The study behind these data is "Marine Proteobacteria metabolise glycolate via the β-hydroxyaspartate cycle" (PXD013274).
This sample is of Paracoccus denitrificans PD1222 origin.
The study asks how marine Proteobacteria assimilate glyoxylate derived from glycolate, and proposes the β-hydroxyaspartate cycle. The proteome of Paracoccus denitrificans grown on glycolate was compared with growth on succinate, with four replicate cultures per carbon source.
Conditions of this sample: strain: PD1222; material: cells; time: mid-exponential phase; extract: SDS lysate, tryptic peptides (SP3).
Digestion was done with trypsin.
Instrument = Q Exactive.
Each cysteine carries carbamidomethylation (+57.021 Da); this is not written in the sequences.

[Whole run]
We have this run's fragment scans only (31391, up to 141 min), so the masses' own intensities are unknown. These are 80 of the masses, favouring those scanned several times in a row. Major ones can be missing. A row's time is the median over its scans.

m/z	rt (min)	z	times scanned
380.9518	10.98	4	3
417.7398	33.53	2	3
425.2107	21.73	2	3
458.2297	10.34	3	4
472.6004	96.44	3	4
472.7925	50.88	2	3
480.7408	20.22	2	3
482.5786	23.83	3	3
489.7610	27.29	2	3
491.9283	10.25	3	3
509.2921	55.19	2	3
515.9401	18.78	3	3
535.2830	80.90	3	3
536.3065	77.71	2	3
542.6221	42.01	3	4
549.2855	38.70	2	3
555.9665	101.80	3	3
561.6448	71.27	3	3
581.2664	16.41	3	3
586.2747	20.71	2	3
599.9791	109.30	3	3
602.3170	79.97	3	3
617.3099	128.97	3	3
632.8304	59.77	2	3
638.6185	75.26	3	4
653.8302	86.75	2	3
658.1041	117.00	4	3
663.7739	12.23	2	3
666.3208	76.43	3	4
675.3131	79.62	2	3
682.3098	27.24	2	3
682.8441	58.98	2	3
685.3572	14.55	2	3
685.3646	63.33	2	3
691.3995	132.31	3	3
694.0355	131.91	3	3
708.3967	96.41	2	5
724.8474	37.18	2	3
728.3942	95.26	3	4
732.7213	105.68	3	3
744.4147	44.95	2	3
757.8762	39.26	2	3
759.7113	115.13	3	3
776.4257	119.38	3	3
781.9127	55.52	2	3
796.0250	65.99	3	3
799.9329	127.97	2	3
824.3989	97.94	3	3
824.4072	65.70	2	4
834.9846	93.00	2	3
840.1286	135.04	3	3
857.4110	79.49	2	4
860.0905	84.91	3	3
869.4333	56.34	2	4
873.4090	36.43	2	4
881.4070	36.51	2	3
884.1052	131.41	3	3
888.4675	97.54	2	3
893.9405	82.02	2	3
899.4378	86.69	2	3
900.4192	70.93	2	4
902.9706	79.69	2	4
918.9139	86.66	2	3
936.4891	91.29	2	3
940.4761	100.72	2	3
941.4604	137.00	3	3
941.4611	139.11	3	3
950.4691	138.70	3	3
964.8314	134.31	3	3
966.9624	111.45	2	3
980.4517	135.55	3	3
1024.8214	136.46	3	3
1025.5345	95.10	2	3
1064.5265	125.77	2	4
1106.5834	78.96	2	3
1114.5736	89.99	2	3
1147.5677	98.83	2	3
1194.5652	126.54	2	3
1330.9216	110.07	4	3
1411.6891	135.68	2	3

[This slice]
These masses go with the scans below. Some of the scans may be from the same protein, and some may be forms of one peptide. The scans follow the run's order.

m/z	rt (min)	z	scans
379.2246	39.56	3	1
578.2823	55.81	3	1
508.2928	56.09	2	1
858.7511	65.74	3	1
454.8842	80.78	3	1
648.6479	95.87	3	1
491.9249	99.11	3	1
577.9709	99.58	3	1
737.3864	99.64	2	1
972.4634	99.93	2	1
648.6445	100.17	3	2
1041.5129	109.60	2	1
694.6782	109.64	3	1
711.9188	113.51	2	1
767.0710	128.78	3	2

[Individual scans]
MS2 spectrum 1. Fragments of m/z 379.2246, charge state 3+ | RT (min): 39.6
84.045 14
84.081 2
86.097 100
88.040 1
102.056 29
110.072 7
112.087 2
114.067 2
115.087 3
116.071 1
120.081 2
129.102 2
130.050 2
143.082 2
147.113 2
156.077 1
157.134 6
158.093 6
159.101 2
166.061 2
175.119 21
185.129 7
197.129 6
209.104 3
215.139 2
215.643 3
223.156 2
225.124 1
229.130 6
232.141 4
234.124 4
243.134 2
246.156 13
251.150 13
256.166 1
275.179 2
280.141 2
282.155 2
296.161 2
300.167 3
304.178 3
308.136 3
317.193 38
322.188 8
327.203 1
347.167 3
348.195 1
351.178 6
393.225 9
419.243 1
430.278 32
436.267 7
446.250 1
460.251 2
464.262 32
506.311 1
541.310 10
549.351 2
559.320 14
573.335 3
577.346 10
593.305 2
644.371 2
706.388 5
Suggested sequence: LHAAAIELAAR
Chance of being right: 99%
Source protein: Co-chaperone DjlA N-terminal domain-containing protein (Pden_1320, A1B1N1)
Explained peaks:
| m/z | ion |
|---|---|
| 175.119 | y1 |
| 246.156 | y2 |
| 317.193 | y3 |
| 159.101 | y3^2+ |
| 430.278 | y4 |
| 215.643 | y4^2+ |
| 559.320 | y5 |
| 251.150 | b2 |
| 322.188 | b3 |
| 393.225 | b4 |
| 464.262 | b5 |
| 577.346 | b6 |
| 706.388 | b7 |
| 158.093 | y1-NH3 |
| 229.130 | y2-NH3 |
| 300.167 | y3-NH3 |
| 541.310 | y5-H2O |
| 304.178 | b3-H2O |
| 446.250 | b5-H2O |
| 223.156 | a2 |
| 436.267 | a5 |
| 549.351 | a6 |
| 115.087 | int AA-CO |
| 143.082 | int AA |
| 157.134 | int AI-CO |
| 185.129 | int AI |
| 209.104 | int HA |
| 215.139 | int IE-CO |
| 225.124 | int IE-H2O |
| 243.134 | int IE |
| 256.166 | int AAI |
| 280.141 | int HAA |
| 327.203 | int AAAI |
| 351.178 | int HAAA |
| 84.045 | E-H2O immonium |
| 86.097 | L/I immonium |
| 102.056 | E immonium |
| 110.072 | H immonium |
| 112.087 | R-NH3 immonium |

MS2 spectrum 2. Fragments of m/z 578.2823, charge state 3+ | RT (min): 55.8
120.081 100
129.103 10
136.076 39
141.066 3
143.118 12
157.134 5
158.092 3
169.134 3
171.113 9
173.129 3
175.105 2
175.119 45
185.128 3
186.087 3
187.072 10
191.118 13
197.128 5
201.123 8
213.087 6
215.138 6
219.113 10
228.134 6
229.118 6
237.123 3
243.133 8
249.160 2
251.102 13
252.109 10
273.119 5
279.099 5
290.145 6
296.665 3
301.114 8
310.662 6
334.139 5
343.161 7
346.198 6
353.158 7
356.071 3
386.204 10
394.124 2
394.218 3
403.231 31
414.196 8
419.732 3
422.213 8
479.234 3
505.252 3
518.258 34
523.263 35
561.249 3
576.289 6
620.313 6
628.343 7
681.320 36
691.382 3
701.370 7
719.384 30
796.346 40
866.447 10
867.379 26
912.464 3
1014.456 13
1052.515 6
Suggested sequence: AVNHTPVFADYDIDR
Chance of being right: 99%
Source protein: Co-chaperone DjlA N-terminal domain-containing protein (Pden_1320, A1B1N1)
Explained peaks:
| m/z | ion |
|---|---|
| 175.119 | y1 |
| 290.145 | y2 |
| 403.231 | y3 |
| 518.258 | y4 |
| 681.320 | y5 |
| 796.346 | y6 |
| 867.379 | y7 |
| 1014.456 | y8 |
| 171.113 | b2 |
| 422.213 | b4 |
| 523.263 | b5 |
| 620.313 | b6 |
| 310.662 | b6^2+ |
| 719.384 | b7 |
| 866.447 | b8 |
| 1052.515 | b10 |
| 158.092 | y1-NH3 |
| 273.119 | y2-NH3 |
| 386.204 | y3-NH3 |
| 505.252 | b5-H2O |
| 701.370 | b7-H2O |
| 143.118 | a2 |
| 394.218 | a4 |
| 169.134 | int PV-CO |
| 187.072 | int AD |
| 191.118 | int FA-CO |
| 197.128 | int PV |
| 201.123 | int DI-CO |
| 219.113 | int FA |
| 229.118 | int DI |
| 251.102 | int DY-CO |
| 252.109 | int NH |
| 279.099 | int DY |
| 334.139 | int FAD |
| 353.158 | int NHT |
| 394.124 | int DYD |
| 120.081 | F immonium |
| 136.076 | Y immonium |

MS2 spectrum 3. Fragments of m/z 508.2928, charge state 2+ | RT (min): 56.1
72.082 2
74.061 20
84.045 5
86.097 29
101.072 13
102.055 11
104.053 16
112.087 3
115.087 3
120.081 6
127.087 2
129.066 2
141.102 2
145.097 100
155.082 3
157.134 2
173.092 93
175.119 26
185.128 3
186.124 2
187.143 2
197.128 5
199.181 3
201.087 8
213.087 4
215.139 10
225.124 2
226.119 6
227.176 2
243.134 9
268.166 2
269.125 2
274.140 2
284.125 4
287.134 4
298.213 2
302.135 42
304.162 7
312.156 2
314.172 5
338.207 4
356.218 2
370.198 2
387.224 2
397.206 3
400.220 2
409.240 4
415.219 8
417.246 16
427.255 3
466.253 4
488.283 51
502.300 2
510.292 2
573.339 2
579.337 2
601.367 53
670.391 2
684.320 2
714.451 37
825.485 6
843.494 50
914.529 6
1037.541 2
Suggested sequence: TAELLAIER
Chance of being right: 99%
Source protein: Co-chaperone DjlA N-terminal domain-containing protein (Pden_1320, A1B1N1)
Explained peaks:
| m/z | ion |
|---|---|
| 175.119 | y1 |
| 304.162 | y2 |
| 417.246 | y3 |
| 488.283 | y4 |
| 601.367 | y5 |
| 714.451 | y6 |
| 843.494 | y7 |
| 914.529 | y8 |
| 173.092 | b2 |
| 302.135 | b3 |
| 415.219 | b4 |
| 287.134 | y2-NH3 |
| 400.220 | y3-NH3 |
| 825.485 | y7-H2O |
| 155.082 | b2-H2O |
| 284.125 | b3-H2O |
| 397.206 | b4-H2O |
| 510.292 | b5-H2O |
| 74.061 | a1 |
| 145.097 | a2 |
| 274.140 | a3 |
| 387.224 | a4 |
| 157.134 | int LA-CO |
| 185.128 | int LA |
| 199.181 | int LL-CO |
| 201.087 | int AE |
| 215.139 | int EL-CO |
| 225.124 | int EL-H2O |
| 227.176 | int LL |
| 243.134 | int EL |
| 298.213 | int LLA |
| 314.172 | int AEL |
| 338.207 | int ELL-H2O |
| 356.218 | int ELL |
| 427.255 | int AELL |
| 84.045 | E-H2O immonium |
| 86.097 | L/I immonium |
| 102.055 | E immonium |
| 112.087 | R-NH3 immonium |

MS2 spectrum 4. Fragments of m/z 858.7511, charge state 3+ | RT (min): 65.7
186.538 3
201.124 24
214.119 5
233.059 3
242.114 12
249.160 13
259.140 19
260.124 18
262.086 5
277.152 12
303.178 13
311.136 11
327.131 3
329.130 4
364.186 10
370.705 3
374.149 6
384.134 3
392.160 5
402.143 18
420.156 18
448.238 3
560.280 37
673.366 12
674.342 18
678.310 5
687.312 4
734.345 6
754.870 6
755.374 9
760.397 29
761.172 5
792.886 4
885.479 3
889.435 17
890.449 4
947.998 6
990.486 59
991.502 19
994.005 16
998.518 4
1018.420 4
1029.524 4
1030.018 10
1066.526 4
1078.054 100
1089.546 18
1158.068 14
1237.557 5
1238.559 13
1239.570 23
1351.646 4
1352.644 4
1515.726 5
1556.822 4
Suggested sequence: TGTCPACGGRPVASLVTESIGAEGAR
Chance of being right: 99%
Source protein: Protein FdhE homolog (fdhE, A1B5W6)
Explained peaks:
| m/z | ion |
|---|---|
| 303.178 | y3 |
| 560.280 | y6 |
| 673.366 | y7 |
| 760.397 | y8 |
| 889.435 | y9 |
| 990.486 | y10 |
| 1089.546 | y11 |
| 1556.822 | y16 |
| 885.479 | y18^2+ |
| 994.005 | y20^2+ |
| 1029.524 | y21^2+ |
| 1078.054 | y22^2+ |
| 1158.068 | y23^2+ |
| 260.124 | b3 |
| 420.156 | b4 |
| 1018.420 | b10 |
| 792.886 | b16^2+ |
| 242.114 | b3-H2O |
| 402.143 | b4-H2O |
| 734.345 | b15-H2O^2+ |
| 392.160 | a4 |
| 201.124 | int SL |
| 262.086 | int TC |
| 329.130 | int CPA |

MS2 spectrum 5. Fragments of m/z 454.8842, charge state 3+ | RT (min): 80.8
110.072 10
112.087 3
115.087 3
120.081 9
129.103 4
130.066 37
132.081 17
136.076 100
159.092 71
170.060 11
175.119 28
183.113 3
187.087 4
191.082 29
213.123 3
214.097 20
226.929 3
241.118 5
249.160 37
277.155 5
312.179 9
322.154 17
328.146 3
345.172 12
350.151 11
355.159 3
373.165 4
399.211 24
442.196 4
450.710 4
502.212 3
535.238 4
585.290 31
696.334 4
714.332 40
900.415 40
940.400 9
Suggested sequence: IYWWEWSHR
Chance of being right: 99%
Source protein: Heme A synthase (ctaA, A1B8C2)
Explained peaks:
| m/z | ion |
|---|---|
| 175.119 | y1 |
| 312.179 | y2 |
| 399.211 | y3 |
| 585.290 | y4 |
| 714.332 | y5 |
| 900.415 | y6 |
| 450.710 | y6^2+ |
| 277.155 | b2 |
| 442.196 | y6-NH3^2+ |
| 535.238 | y7-NH3^2+ |
| 249.160 | a2 |
| 322.154 | int YW-CO |
| 345.172 | int WW-CO |
| 350.151 | int YW |
| 373.165 | int WW |
| 502.212 | int WWE |
| 110.072 | H immonium |
| 112.087 | R-NH3 immonium |
| 136.076 | Y immonium |
| 159.092 | W immonium |

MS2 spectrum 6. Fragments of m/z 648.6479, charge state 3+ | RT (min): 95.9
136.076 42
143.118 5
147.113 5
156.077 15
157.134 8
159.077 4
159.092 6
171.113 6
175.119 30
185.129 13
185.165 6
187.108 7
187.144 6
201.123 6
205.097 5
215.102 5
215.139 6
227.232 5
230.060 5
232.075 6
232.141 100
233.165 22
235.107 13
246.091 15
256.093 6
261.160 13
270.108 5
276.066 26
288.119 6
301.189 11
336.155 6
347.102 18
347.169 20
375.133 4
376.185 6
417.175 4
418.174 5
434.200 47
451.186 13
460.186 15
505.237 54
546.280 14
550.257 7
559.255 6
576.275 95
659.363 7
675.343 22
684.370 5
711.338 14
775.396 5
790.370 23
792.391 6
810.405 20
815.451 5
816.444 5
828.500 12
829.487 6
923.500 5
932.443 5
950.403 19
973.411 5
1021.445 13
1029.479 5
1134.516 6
Suggested sequence: LFDTAYVLACDVAASDGR
Chance of being right: 90%
Source protein: Co-chaperone DjlA N-terminal domain-containing protein (Pden_1320, A1B1N1)
Explained peaks:
| m/z | ion |
|---|---|
| 175.119 | y1 |
| 232.141 | y2 |
| 347.169 | y3 |
| 434.200 | y4 |
| 505.237 | y5 |
| 576.275 | y6 |
| 675.343 | y7 |
| 790.370 | y8 |
| 950.403 | y9 |
| 1021.445 | y10 |
| 1134.516 | y11 |
| 261.160 | b2 |
| 376.185 | b3 |
| 711.338 | b6 |
| 810.405 | b7 |
| 417.175 | y4-NH3 |
| 792.391 | b7-H2O |
| 233.165 | a2 |
| 143.118 | int VA-CO |
| 157.134 | int LA-CO |
| 159.077 | int AS |
| 171.113 | int VA |
| 185.129 | int LA |
| 187.108 | int DV-CO |
| 215.102 | int DV |
| 232.075 | int AC |
| 235.107 | int AY |
| 270.108 | int DTA-H2O |
| 276.066 | int CD |
| 288.119 | int DTA |
| 336.155 | int TAY |
| 347.102 | int ACD |
| 375.133 | int CDV |
| 451.186 | int DTAY |
| 460.186 | int LACD |
| 136.076 | Y immonium |

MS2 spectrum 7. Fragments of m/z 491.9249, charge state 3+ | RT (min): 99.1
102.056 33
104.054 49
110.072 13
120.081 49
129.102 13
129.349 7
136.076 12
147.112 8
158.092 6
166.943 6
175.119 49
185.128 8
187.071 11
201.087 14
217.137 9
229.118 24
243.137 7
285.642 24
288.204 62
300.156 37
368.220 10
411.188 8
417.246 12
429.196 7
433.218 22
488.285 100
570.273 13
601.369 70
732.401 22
Suggested sequence: LGEIEAEMLAEIR
Chance of being right: 99%
Source protein: Co-chaperone DjlA N-terminal domain-containing protein (Pden_1320, A1B1N1)
Explained peaks:
| m/z | ion |
|---|---|
| 175.119 | y1 |
| 288.204 | y2 |
| 417.246 | y3 |
| 488.285 | y4 |
| 601.369 | y5 |
| 732.401 | y6 |
| 300.156 | b3 |
| 158.092 | y1-NH3 |
| 185.128 | int LA |
| 187.071 | int GE |
| 201.087 | int EA |
| 243.137 | int EI |
| 429.196 | int GEIE |
| 102.056 | E immonium |
| 104.054 | M immonium |

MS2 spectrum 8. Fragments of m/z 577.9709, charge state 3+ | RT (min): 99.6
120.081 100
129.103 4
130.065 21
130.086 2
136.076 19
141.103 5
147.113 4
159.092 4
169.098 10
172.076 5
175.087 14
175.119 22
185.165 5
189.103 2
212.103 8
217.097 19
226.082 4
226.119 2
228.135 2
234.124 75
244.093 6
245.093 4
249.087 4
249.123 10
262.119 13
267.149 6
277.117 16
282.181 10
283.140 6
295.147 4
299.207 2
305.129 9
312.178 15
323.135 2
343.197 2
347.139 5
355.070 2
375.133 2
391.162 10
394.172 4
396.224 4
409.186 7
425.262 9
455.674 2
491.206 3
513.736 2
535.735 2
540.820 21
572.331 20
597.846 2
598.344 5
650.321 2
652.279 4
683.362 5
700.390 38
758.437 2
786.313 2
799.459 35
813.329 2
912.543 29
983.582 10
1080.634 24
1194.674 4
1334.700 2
Suggested sequence: NFFENPALVQFIHR
Chance of being right: 99%
Source protein: Heme A synthase (ctaA, A1B8C2)
Explained peaks:
| m/z | ion |
|---|---|
| 175.119 | y1 |
| 312.178 | y2 |
| 425.262 | y3 |
| 572.331 | y4 |
| 700.390 | y5 |
| 799.459 | y6 |
| 912.543 | y7 |
| 983.582 | y8 |
| 1080.634 | y9 |
| 540.820 | y9^2+ |
| 1194.674 | y10 |
| 597.846 | y10^2+ |
| 262.119 | b2 |
| 409.186 | b3 |
| 652.279 | b5 |
| 683.362 | y5-NH3 |
| 245.093 | b2-NH3 |
| 234.124 | a2 |
| 141.103 | int PA-CO |
| 169.098 | int PA |
| 212.103 | int NP |
| 226.082 | int EN-H2O |
| 228.135 | int VQ |
| 244.093 | int EN |
| 249.123 | int FE-CO |
| 267.149 | int FF-CO |
| 277.117 | int FE |
| 282.181 | int PAL |
| 283.140 | int NPA |
| 295.147 | int FF |
| 391.162 | int FEN |
| 396.224 | int NPAL |
| 120.081 | F immonium |

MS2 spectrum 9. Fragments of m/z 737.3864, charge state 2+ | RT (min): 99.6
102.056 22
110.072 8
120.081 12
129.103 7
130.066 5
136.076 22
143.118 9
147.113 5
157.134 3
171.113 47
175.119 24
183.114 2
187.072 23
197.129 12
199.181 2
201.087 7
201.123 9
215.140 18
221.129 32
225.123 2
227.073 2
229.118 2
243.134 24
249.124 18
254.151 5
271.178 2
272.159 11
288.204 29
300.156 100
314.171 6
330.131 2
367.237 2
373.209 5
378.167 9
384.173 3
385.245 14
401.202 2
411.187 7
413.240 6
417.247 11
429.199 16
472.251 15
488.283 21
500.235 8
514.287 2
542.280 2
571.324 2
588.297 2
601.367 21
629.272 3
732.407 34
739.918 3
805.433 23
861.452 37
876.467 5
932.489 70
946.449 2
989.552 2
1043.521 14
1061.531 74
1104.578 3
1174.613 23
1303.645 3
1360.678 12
The same neutral mass as scan 7, in a different charge state. The peaks in common include that scan's b3, y1, y2, y3, y4, y5 and y6.
Suggested sequence: LGEIEAEMLAEIR
Chance of being right: 99%
Source protein: Co-chaperone DjlA N-terminal domain-containing protein (Pden_1320, A1B1N1)
Explained peaks:
| m/z | ion |
|---|---|
| 175.119 | y1 |
| 288.204 | y2 |
| 417.247 | y3 |
| 488.283 | y4 |
| 601.367 | y5 |
| 732.407 | y6 |
| 861.452 | y7 |
| 932.489 | y8 |
| 1061.531 | y9 |
| 1174.613 | y10 |
| 1360.678 | y12 |
| 171.113 | b2 |
| 300.156 | b3 |
| 413.240 | b4 |
| 542.280 | b5 |
| 271.178 | y2-NH3 |
| 1043.521 | y9-H2O |
| 143.118 | a2 |
| 272.159 | a3 |
| 385.245 | a4 |
| 514.287 | a5 |
| 187.072 | int GE |
| 201.087 | int EA |
| 215.140 | int EI-CO |
| 225.123 | int EI-H2O |
| 243.134 | int EI |
| 314.171 | int IEA |
| 330.131 | int EAE |
| 429.199 | int GEIE |
| 102.056 | E immonium |

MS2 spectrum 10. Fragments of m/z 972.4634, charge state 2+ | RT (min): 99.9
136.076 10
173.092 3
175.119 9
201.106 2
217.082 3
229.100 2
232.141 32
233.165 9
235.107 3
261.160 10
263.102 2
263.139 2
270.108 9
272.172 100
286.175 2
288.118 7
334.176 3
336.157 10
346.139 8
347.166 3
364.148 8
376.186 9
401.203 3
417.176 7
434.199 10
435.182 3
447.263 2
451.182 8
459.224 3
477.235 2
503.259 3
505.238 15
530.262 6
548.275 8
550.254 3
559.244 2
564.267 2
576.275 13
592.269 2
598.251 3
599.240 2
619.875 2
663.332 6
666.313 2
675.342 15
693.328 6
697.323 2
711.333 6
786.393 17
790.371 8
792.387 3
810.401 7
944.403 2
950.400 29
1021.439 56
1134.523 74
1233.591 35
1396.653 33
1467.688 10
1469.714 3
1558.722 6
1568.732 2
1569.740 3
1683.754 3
Same neutral mass as scan 6, in a different charge state, but 4 min later. Recurring here: that scan's y4, y5, y6, y7, y8, y9, y10 and y11.
Suggested sequence: LFDTAYVLACDVAASDGR
Chance of being right: 99%
Source protein: Co-chaperone DjlA N-terminal domain-containing protein (Pden_1320, A1B1N1)
Explained peaks:
| m/z | ion |
|---|---|
| 175.119 | y1 |
| 232.141 | y2 |
| 347.166 | y3 |
| 434.199 | y4 |
| 505.238 | y5 |
| 576.275 | y6 |
| 675.342 | y7 |
| 790.371 | y8 |
| 950.400 | y9 |
| 1021.439 | y10 |
| 1134.523 | y11 |
| 1233.591 | y12 |
| 1396.653 | y13 |
| 1467.688 | y14 |
| 1568.732 | y15 |
| 1683.754 | y16 |
| 261.160 | b2 |
| 376.186 | b3 |
| 477.235 | b4 |
| 548.275 | b5 |
| 711.333 | b6 |
| 810.401 | b7 |
| 417.176 | y4-NH3 |
| 559.244 | y6-NH3 |
| 459.224 | b4-H2O |
| 530.262 | b5-H2O |
| 693.328 | b6-H2O |
| 792.387 | b7-H2O |
| 233.165 | a2 |
| 173.092 | int TA |
| 217.082 | int DT |
| 235.107 | int AY |
| 263.102 | int FD |
| 263.139 | int YV |
| 270.108 | int DTA-H2O |
| 288.118 | int DTA |
| 334.176 | int AYV |
| 336.157 | int TAY |
| 346.139 | int FDT-H2O |
| 364.148 | int FDT |
| 447.263 | int AYVL |
| 451.182 | int DTAY |
| 136.076 | Y immonium |
| 1569.740 | y15 iso1 |

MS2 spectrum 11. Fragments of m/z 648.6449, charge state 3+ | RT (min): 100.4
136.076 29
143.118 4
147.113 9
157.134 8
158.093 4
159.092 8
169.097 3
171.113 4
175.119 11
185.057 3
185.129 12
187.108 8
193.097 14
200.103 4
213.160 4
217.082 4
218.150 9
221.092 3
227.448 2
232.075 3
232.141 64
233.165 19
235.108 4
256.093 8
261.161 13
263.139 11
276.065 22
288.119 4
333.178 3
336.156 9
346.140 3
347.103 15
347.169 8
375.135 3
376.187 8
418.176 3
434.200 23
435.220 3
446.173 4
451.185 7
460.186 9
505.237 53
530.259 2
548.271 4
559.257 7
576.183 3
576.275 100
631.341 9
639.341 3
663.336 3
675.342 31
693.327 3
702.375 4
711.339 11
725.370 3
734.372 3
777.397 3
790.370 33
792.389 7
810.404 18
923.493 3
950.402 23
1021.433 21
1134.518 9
The same neutral mass as scan 10, at another charge and at about the same time. Recurring here: that scan's y4, y5, y6, y7, y8, y9, y10 and y11.
Suggested sequence: LFDTAYVLACDVAASDGR
Chance of being right: 99%
Source protein: Co-chaperone DjlA N-terminal domain-containing protein (Pden_1320, A1B1N1)
Explained peaks:
| m/z | ion |
|---|---|
| 175.119 | y1 |
| 232.141 | y2 |
| 347.169 | y3 |
| 434.200 | y4 |
| 505.237 | y5 |
| 576.275 | y6 |
| 675.342 | y7 |
| 790.370 | y8 |
| 950.402 | y9 |
| 1021.433 | y10 |
| 1134.518 | y11 |
| 261.161 | b2 |
| 376.187 | b3 |
| 548.271 | b5 |
| 711.339 | b6 |
| 810.404 | b7 |
| 923.493 | b8 |
| 158.093 | y1-NH3 |
| 530.259 | b5-H2O |
| 693.327 | b6-H2O |
| 792.389 | b7-H2O |
| 233.165 | a2 |
| 143.118 | int VA-CO |
| 157.134 | int LA-CO |
| 171.113 | int VA |
| 185.129 | int LA |
| 213.160 | int VL |
| 217.082 | int DT |
| 232.075 | int AC |
| 235.108 | int AY |
| 263.139 | int YV |
| 276.065 | int CD |
| 288.119 | int DTA |
| 336.156 | int TAY |
| 347.103 | int ACD |
| 375.135 | int CDV |
| 446.173 | int ACDV |
| 451.185 | int DTAY |
| 460.186 | int LACD |
| 136.076 | Y immonium |

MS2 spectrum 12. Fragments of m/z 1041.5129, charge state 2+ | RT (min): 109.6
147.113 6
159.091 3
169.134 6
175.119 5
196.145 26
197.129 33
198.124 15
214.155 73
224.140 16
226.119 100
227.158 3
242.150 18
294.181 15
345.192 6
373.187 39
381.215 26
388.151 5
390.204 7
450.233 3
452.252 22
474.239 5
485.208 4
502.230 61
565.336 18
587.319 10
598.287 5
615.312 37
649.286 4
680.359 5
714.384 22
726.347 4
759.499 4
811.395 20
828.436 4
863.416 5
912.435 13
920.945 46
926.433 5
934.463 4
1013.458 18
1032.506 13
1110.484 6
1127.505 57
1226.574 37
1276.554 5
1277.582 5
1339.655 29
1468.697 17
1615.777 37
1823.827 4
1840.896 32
Suggested sequence: QIPQFELVNSDMDLASFK
Chance of being right: 99%
Source protein: Heme A synthase (ctaA, A1B8C2)
Explained peaks:
| m/z | ion |
|---|---|
| 147.113 | y1 |
| 294.181 | y2 |
| 381.215 | y3 |
| 452.252 | y4 |
| 565.336 | y5 |
| 680.359 | y6 |
| 811.395 | y7 |
| 926.433 | y8 |
| 1013.458 | y9 |
| 1127.505 | y10 |
| 1226.574 | y11 |
| 1339.655 | y12 |
| 1468.697 | y13 |
| 1615.777 | y14 |
| 1840.896 | y16 |
| 920.945 | y16^2+ |
| 242.150 | b2 |
| 1110.484 | y10-NH3 |
| 863.416 | y15-H2O^2+ |
| 1823.827 | y16-NH3 |
| 912.435 | y16-NH3^2+ |
| 224.140 | b2-H2O |
| 450.233 | b4-NH3 |
| 726.347 | b6-NH3 |
| 214.155 | a2 |
| 1032.506 | parent-H2O^2+ |
| 198.124 | int PQ-CO |
| 226.119 | int PQ |
| 373.187 | int PQF |
| 390.204 | int FEL |
| 502.230 | int PQFE |
| 615.312 | int PQFEL |
| 714.384 | int PQFELV |

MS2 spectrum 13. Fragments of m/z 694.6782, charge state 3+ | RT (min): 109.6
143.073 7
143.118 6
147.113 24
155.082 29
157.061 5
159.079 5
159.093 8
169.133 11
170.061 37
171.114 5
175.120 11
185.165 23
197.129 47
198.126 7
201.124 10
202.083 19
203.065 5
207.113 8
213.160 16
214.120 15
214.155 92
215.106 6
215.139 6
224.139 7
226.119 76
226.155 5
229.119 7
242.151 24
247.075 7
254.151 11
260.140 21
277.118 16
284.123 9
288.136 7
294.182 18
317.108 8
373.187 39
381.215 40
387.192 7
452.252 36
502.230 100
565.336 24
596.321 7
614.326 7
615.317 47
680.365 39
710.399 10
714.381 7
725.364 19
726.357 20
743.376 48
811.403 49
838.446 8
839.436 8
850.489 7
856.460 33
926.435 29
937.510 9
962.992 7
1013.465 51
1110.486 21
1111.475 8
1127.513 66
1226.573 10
The same neutral mass as scan 12, in a different charge state and at about the same time. Recurring here: scan 12's y4, y5, y6, y7, y8, y9, y10 and y11.
Suggested sequence: QIPQFELVNSDMDLASFK
Chance of being right: 99%
Source protein: Heme A synthase (ctaA, A1B8C2)
Explained peaks:
| m/z | ion |
|---|---|
| 147.113 | y1 |
| 294.182 | y2 |
| 381.215 | y3 |
| 452.252 | y4 |
| 565.336 | y5 |
| 680.365 | y6 |
| 811.403 | y7 |
| 926.435 | y8 |
| 1013.465 | y9 |
| 1127.513 | y10 |
| 1226.573 | y11 |
| 242.151 | b2 |
| 614.326 | b5 |
| 743.376 | b6 |
| 856.460 | b7 |
| 1110.486 | y10-NH3 |
| 224.139 | b2-H2O |
| 596.321 | b5-H2O |
| 725.364 | b6-H2O |
| 838.446 | b7-H2O |
| 839.436 | b7-NH3 |
| 937.510 | b8-H2O |
| 214.155 | a2 |
| 159.079 | int AS |
| 185.165 | int LV-CO |
| 198.126 | int PQ-CO |
| 201.124 | int DL-CO |
| 202.083 | int NS |
| 203.065 | int SD |
| 213.160 | int LV |
| 214.120 | int VN |
| 226.119 | int PQ |
| 229.119 | int DL |
| 247.075 | int DM |
| 277.118 | int FE |
| 317.108 | int NSD |
| 373.187 | int PQF |
| 502.230 | int PQFE |
| 615.317 | int PQFEL |
| 714.381 | int PQFELV |

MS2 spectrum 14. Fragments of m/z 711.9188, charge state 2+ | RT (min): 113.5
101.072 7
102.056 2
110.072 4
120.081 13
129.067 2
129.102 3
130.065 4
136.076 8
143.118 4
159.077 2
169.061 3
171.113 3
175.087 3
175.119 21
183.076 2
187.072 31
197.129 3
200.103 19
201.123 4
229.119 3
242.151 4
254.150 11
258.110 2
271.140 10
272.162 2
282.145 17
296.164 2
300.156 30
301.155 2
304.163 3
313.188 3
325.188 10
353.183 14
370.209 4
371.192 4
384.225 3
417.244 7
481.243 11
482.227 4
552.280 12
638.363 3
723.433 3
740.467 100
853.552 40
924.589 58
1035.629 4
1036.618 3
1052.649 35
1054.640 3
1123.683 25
Suggested sequence: EGLAQALPLLLER
Chance of being right: 99%
Source protein: Protein FdhE homolog (fdhE, A1B5W6)
Explained peaks:
| m/z | ion |
|---|---|
| 175.119 | y1 |
| 304.163 | y2 |
| 417.244 | y3 |
| 740.467 | y6 |
| 853.552 | y7 |
| 924.589 | y8 |
| 1052.649 | y9 |
| 1123.683 | y10 |
| 187.072 | b2 |
| 300.156 | b3 |
| 371.192 | b4 |
| 1035.629 | y9-NH3 |
| 169.061 | b2-H2O |
| 282.145 | b3-H2O |
| 353.183 | b4-H2O |
| 481.243 | b5-H2O |
| 482.227 | b5-NH3 |
| 552.280 | b6-H2O |
| 102.056 | a1 |
| 159.077 | a2 |
| 272.162 | a3 |
| 143.118 | int GL-CO |
| 171.113 | int GL |
| 200.103 | int AQ |
| 242.151 | int GLA |
| 271.140 | int AQA |
| 313.188 | int LAQ |
| 370.209 | int GLAQ |
| 384.225 | int LAQA |
| 101.072 | Q immonium |

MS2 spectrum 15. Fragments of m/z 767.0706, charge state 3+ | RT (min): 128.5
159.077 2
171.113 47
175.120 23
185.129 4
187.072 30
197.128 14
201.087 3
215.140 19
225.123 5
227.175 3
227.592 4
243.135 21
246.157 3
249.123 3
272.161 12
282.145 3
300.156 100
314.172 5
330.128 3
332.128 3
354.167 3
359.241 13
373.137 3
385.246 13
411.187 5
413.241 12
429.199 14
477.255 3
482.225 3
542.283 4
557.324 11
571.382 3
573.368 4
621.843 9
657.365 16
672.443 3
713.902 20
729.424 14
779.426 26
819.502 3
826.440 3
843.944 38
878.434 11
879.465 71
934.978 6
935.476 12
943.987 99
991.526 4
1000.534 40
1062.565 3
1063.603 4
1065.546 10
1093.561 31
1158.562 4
Against scan 9, the neutral mass is about 825.43 Da heavier. The peaks in common include scan 9's b2, b3, b4, b5 and y1.
Suggested sequence: LGEIEAEMLAEIRDQLEIAR
Chance of being right: 99%
Source protein: Co-chaperone DjlA N-terminal domain-containing protein (Pden_1320, A1B1N1)
Explained peaks:
| m/z | ion |
|---|---|
| 175.120 | y1 |
| 246.157 | y2 |
| 359.241 | y3 |
| 729.424 | y6 |
| 557.324 | y9^2+ |
| 621.843 | y10^2+ |
| 657.365 | y11^2+ |
| 713.902 | y12^2+ |
| 779.426 | y13^2+ |
| 843.944 | y14^2+ |
| 879.465 | y15^2+ |
| 943.987 | y16^2+ |
| 1093.561 | y19^2+ |
| 171.113 | b2 |
| 300.156 | b3 |
| 413.241 | b4 |
| 542.283 | b5 |
| 826.440 | y7-H2O |
| 934.978 | y16-H2O^2+ |
| 935.476 | y16-NH3^2+ |
| 991.526 | y17-H2O^2+ |
| 282.145 | b3-H2O |
| 272.161 | a3 |
| 385.246 | a4 |
| 159.077 | int GE-CO |
| 185.129 | int LA |
| 187.072 | int GE |
| 201.087 | int EA |
| 215.140 | int EI-CO |
| 225.123 | int EI-H2O |
| 243.135 | int EI |
| 314.172 | int IEA |
| 330.128 | int EAE |
| 332.128 | int AEM |
| 429.199 | int GEIE |

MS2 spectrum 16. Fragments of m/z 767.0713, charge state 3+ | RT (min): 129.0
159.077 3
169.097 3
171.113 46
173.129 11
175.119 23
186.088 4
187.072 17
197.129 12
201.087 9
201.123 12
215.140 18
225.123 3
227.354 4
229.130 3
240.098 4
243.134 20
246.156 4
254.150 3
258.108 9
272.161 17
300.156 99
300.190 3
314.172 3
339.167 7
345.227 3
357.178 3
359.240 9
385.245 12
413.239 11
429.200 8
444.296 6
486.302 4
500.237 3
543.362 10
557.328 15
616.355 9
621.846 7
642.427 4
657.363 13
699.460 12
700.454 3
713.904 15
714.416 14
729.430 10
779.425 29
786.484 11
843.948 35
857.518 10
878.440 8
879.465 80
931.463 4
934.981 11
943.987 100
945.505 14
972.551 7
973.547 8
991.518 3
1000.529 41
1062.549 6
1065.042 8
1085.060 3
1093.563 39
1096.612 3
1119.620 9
The same precursor as scan 15. Shared peaks include scan 15's y10^2+, y11^2+, y12^2+, y13^2+, y14^2+, y15^2+, y16^2+ and y19^2+.
Suggested sequence: LGEIEAEMLAEIRDQLEIAR
Chance of being right: 99%
Source protein: Co-chaperone DjlA N-terminal domain-containing protein (Pden_1320, A1B1N1)
Explained peaks:
| m/z | ion |
|---|---|
| 175.119 | y1 |
| 246.156 | y2 |
| 359.240 | y3 |
| 729.430 | y6 |
| 557.328 | y9^2+ |
| 621.846 | y10^2+ |
| 657.363 | y11^2+ |
| 713.904 | y12^2+ |
| 779.425 | y13^2+ |
| 843.948 | y14^2+ |
| 879.465 | y15^2+ |
| 943.987 | y16^2+ |
| 1000.529 | y17^2+ |
| 1065.042 | y18^2+ |
| 1093.563 | y19^2+ |
| 171.113 | b2 |
| 300.156 | b3 |
| 413.239 | b4 |
| 229.130 | y2-NH3 |
| 1096.612 | y9-NH3 |
| 934.981 | y16-H2O^2+ |
| 991.518 | y17-H2O^2+ |
| 272.161 | a3 |
| 385.245 | a4 |
| 159.077 | int GE-CO |
| 187.072 | int GE |
| 201.087 | int EA |
| 215.140 | int EI-CO |
| 225.123 | int EI-H2O |
| 243.134 | int EI |
| 314.172 | int IEA |
| 357.178 | int DQL |
| 429.200 | int GEIE |

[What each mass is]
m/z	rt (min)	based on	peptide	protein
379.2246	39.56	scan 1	LHAAAIELAAR	Co-chaperone DjlA N-terminal domain-containing protein (A1B1N1)
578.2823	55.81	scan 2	AVNHTPVFADYDIDR	Co-chaperone DjlA N-terminal domain-containing protein (A1B1N1)
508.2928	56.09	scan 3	TAELLAIER	Co-chaperone DjlA N-terminal domain-containing protein (A1B1N1)
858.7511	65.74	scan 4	TGTCPACGGRPVASLVTESIGAEGAR	fdhE
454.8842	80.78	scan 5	IYWWEWSHR	ctaA
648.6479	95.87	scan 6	LFDTAYVLACDVAASDGR	Co-chaperone DjlA N-terminal domain-containing protein (A1B1N1)
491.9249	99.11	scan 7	LGEIEAEMLAEIR	Co-chaperone DjlA N-terminal domain-containing protein (A1B1N1)
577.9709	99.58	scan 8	NFFENPALVQFIHR	ctaA
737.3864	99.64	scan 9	LGEIEAEMLAEIR	Co-chaperone DjlA N-terminal domain-containing protein (A1B1N1)
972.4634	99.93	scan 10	LFDTAYVLACDVAASDGR	Co-chaperone DjlA N-terminal domain-containing protein (A1B1N1)
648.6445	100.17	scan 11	LFDTAYVLACDVAASDGR	Co-chaperone DjlA N-terminal domain-containing protein (A1B1N1)
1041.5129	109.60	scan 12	QIPQFELVNSDMDLASFK	ctaA
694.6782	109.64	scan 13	QIPQFELVNSDMDLASFK	ctaA
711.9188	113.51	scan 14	EGLAQALPLLLER	fdhE
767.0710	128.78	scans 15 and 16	LGEIEAEMLAEIRDQLEIAR	Co-chaperone DjlA N-terminal domain-containing protein (A1B1N1)

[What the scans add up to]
- Scans 1, 2, 3, 6, 7, 9, 10, 11, 15 and 16: 6 peptides of Co-chaperone DjlA N-terminal domain-containing protein (Pden_1320, A1B1N1). These scans cover residues 30-53 and 86-134 of its 140 residues.
- Scans 4 and 14: 2 peptides of Protein FdhE homolog (fdhE, A1B5W6). These scans cover residues 97-109 and 182-207 of its 302 residues.
- Scans 5, 8, 12 and 13: 3 peptides of Heme A synthase (ctaA, A1B8C2). These scans cover residues 93-110, 112-120 and 278-291 of its 381 residues.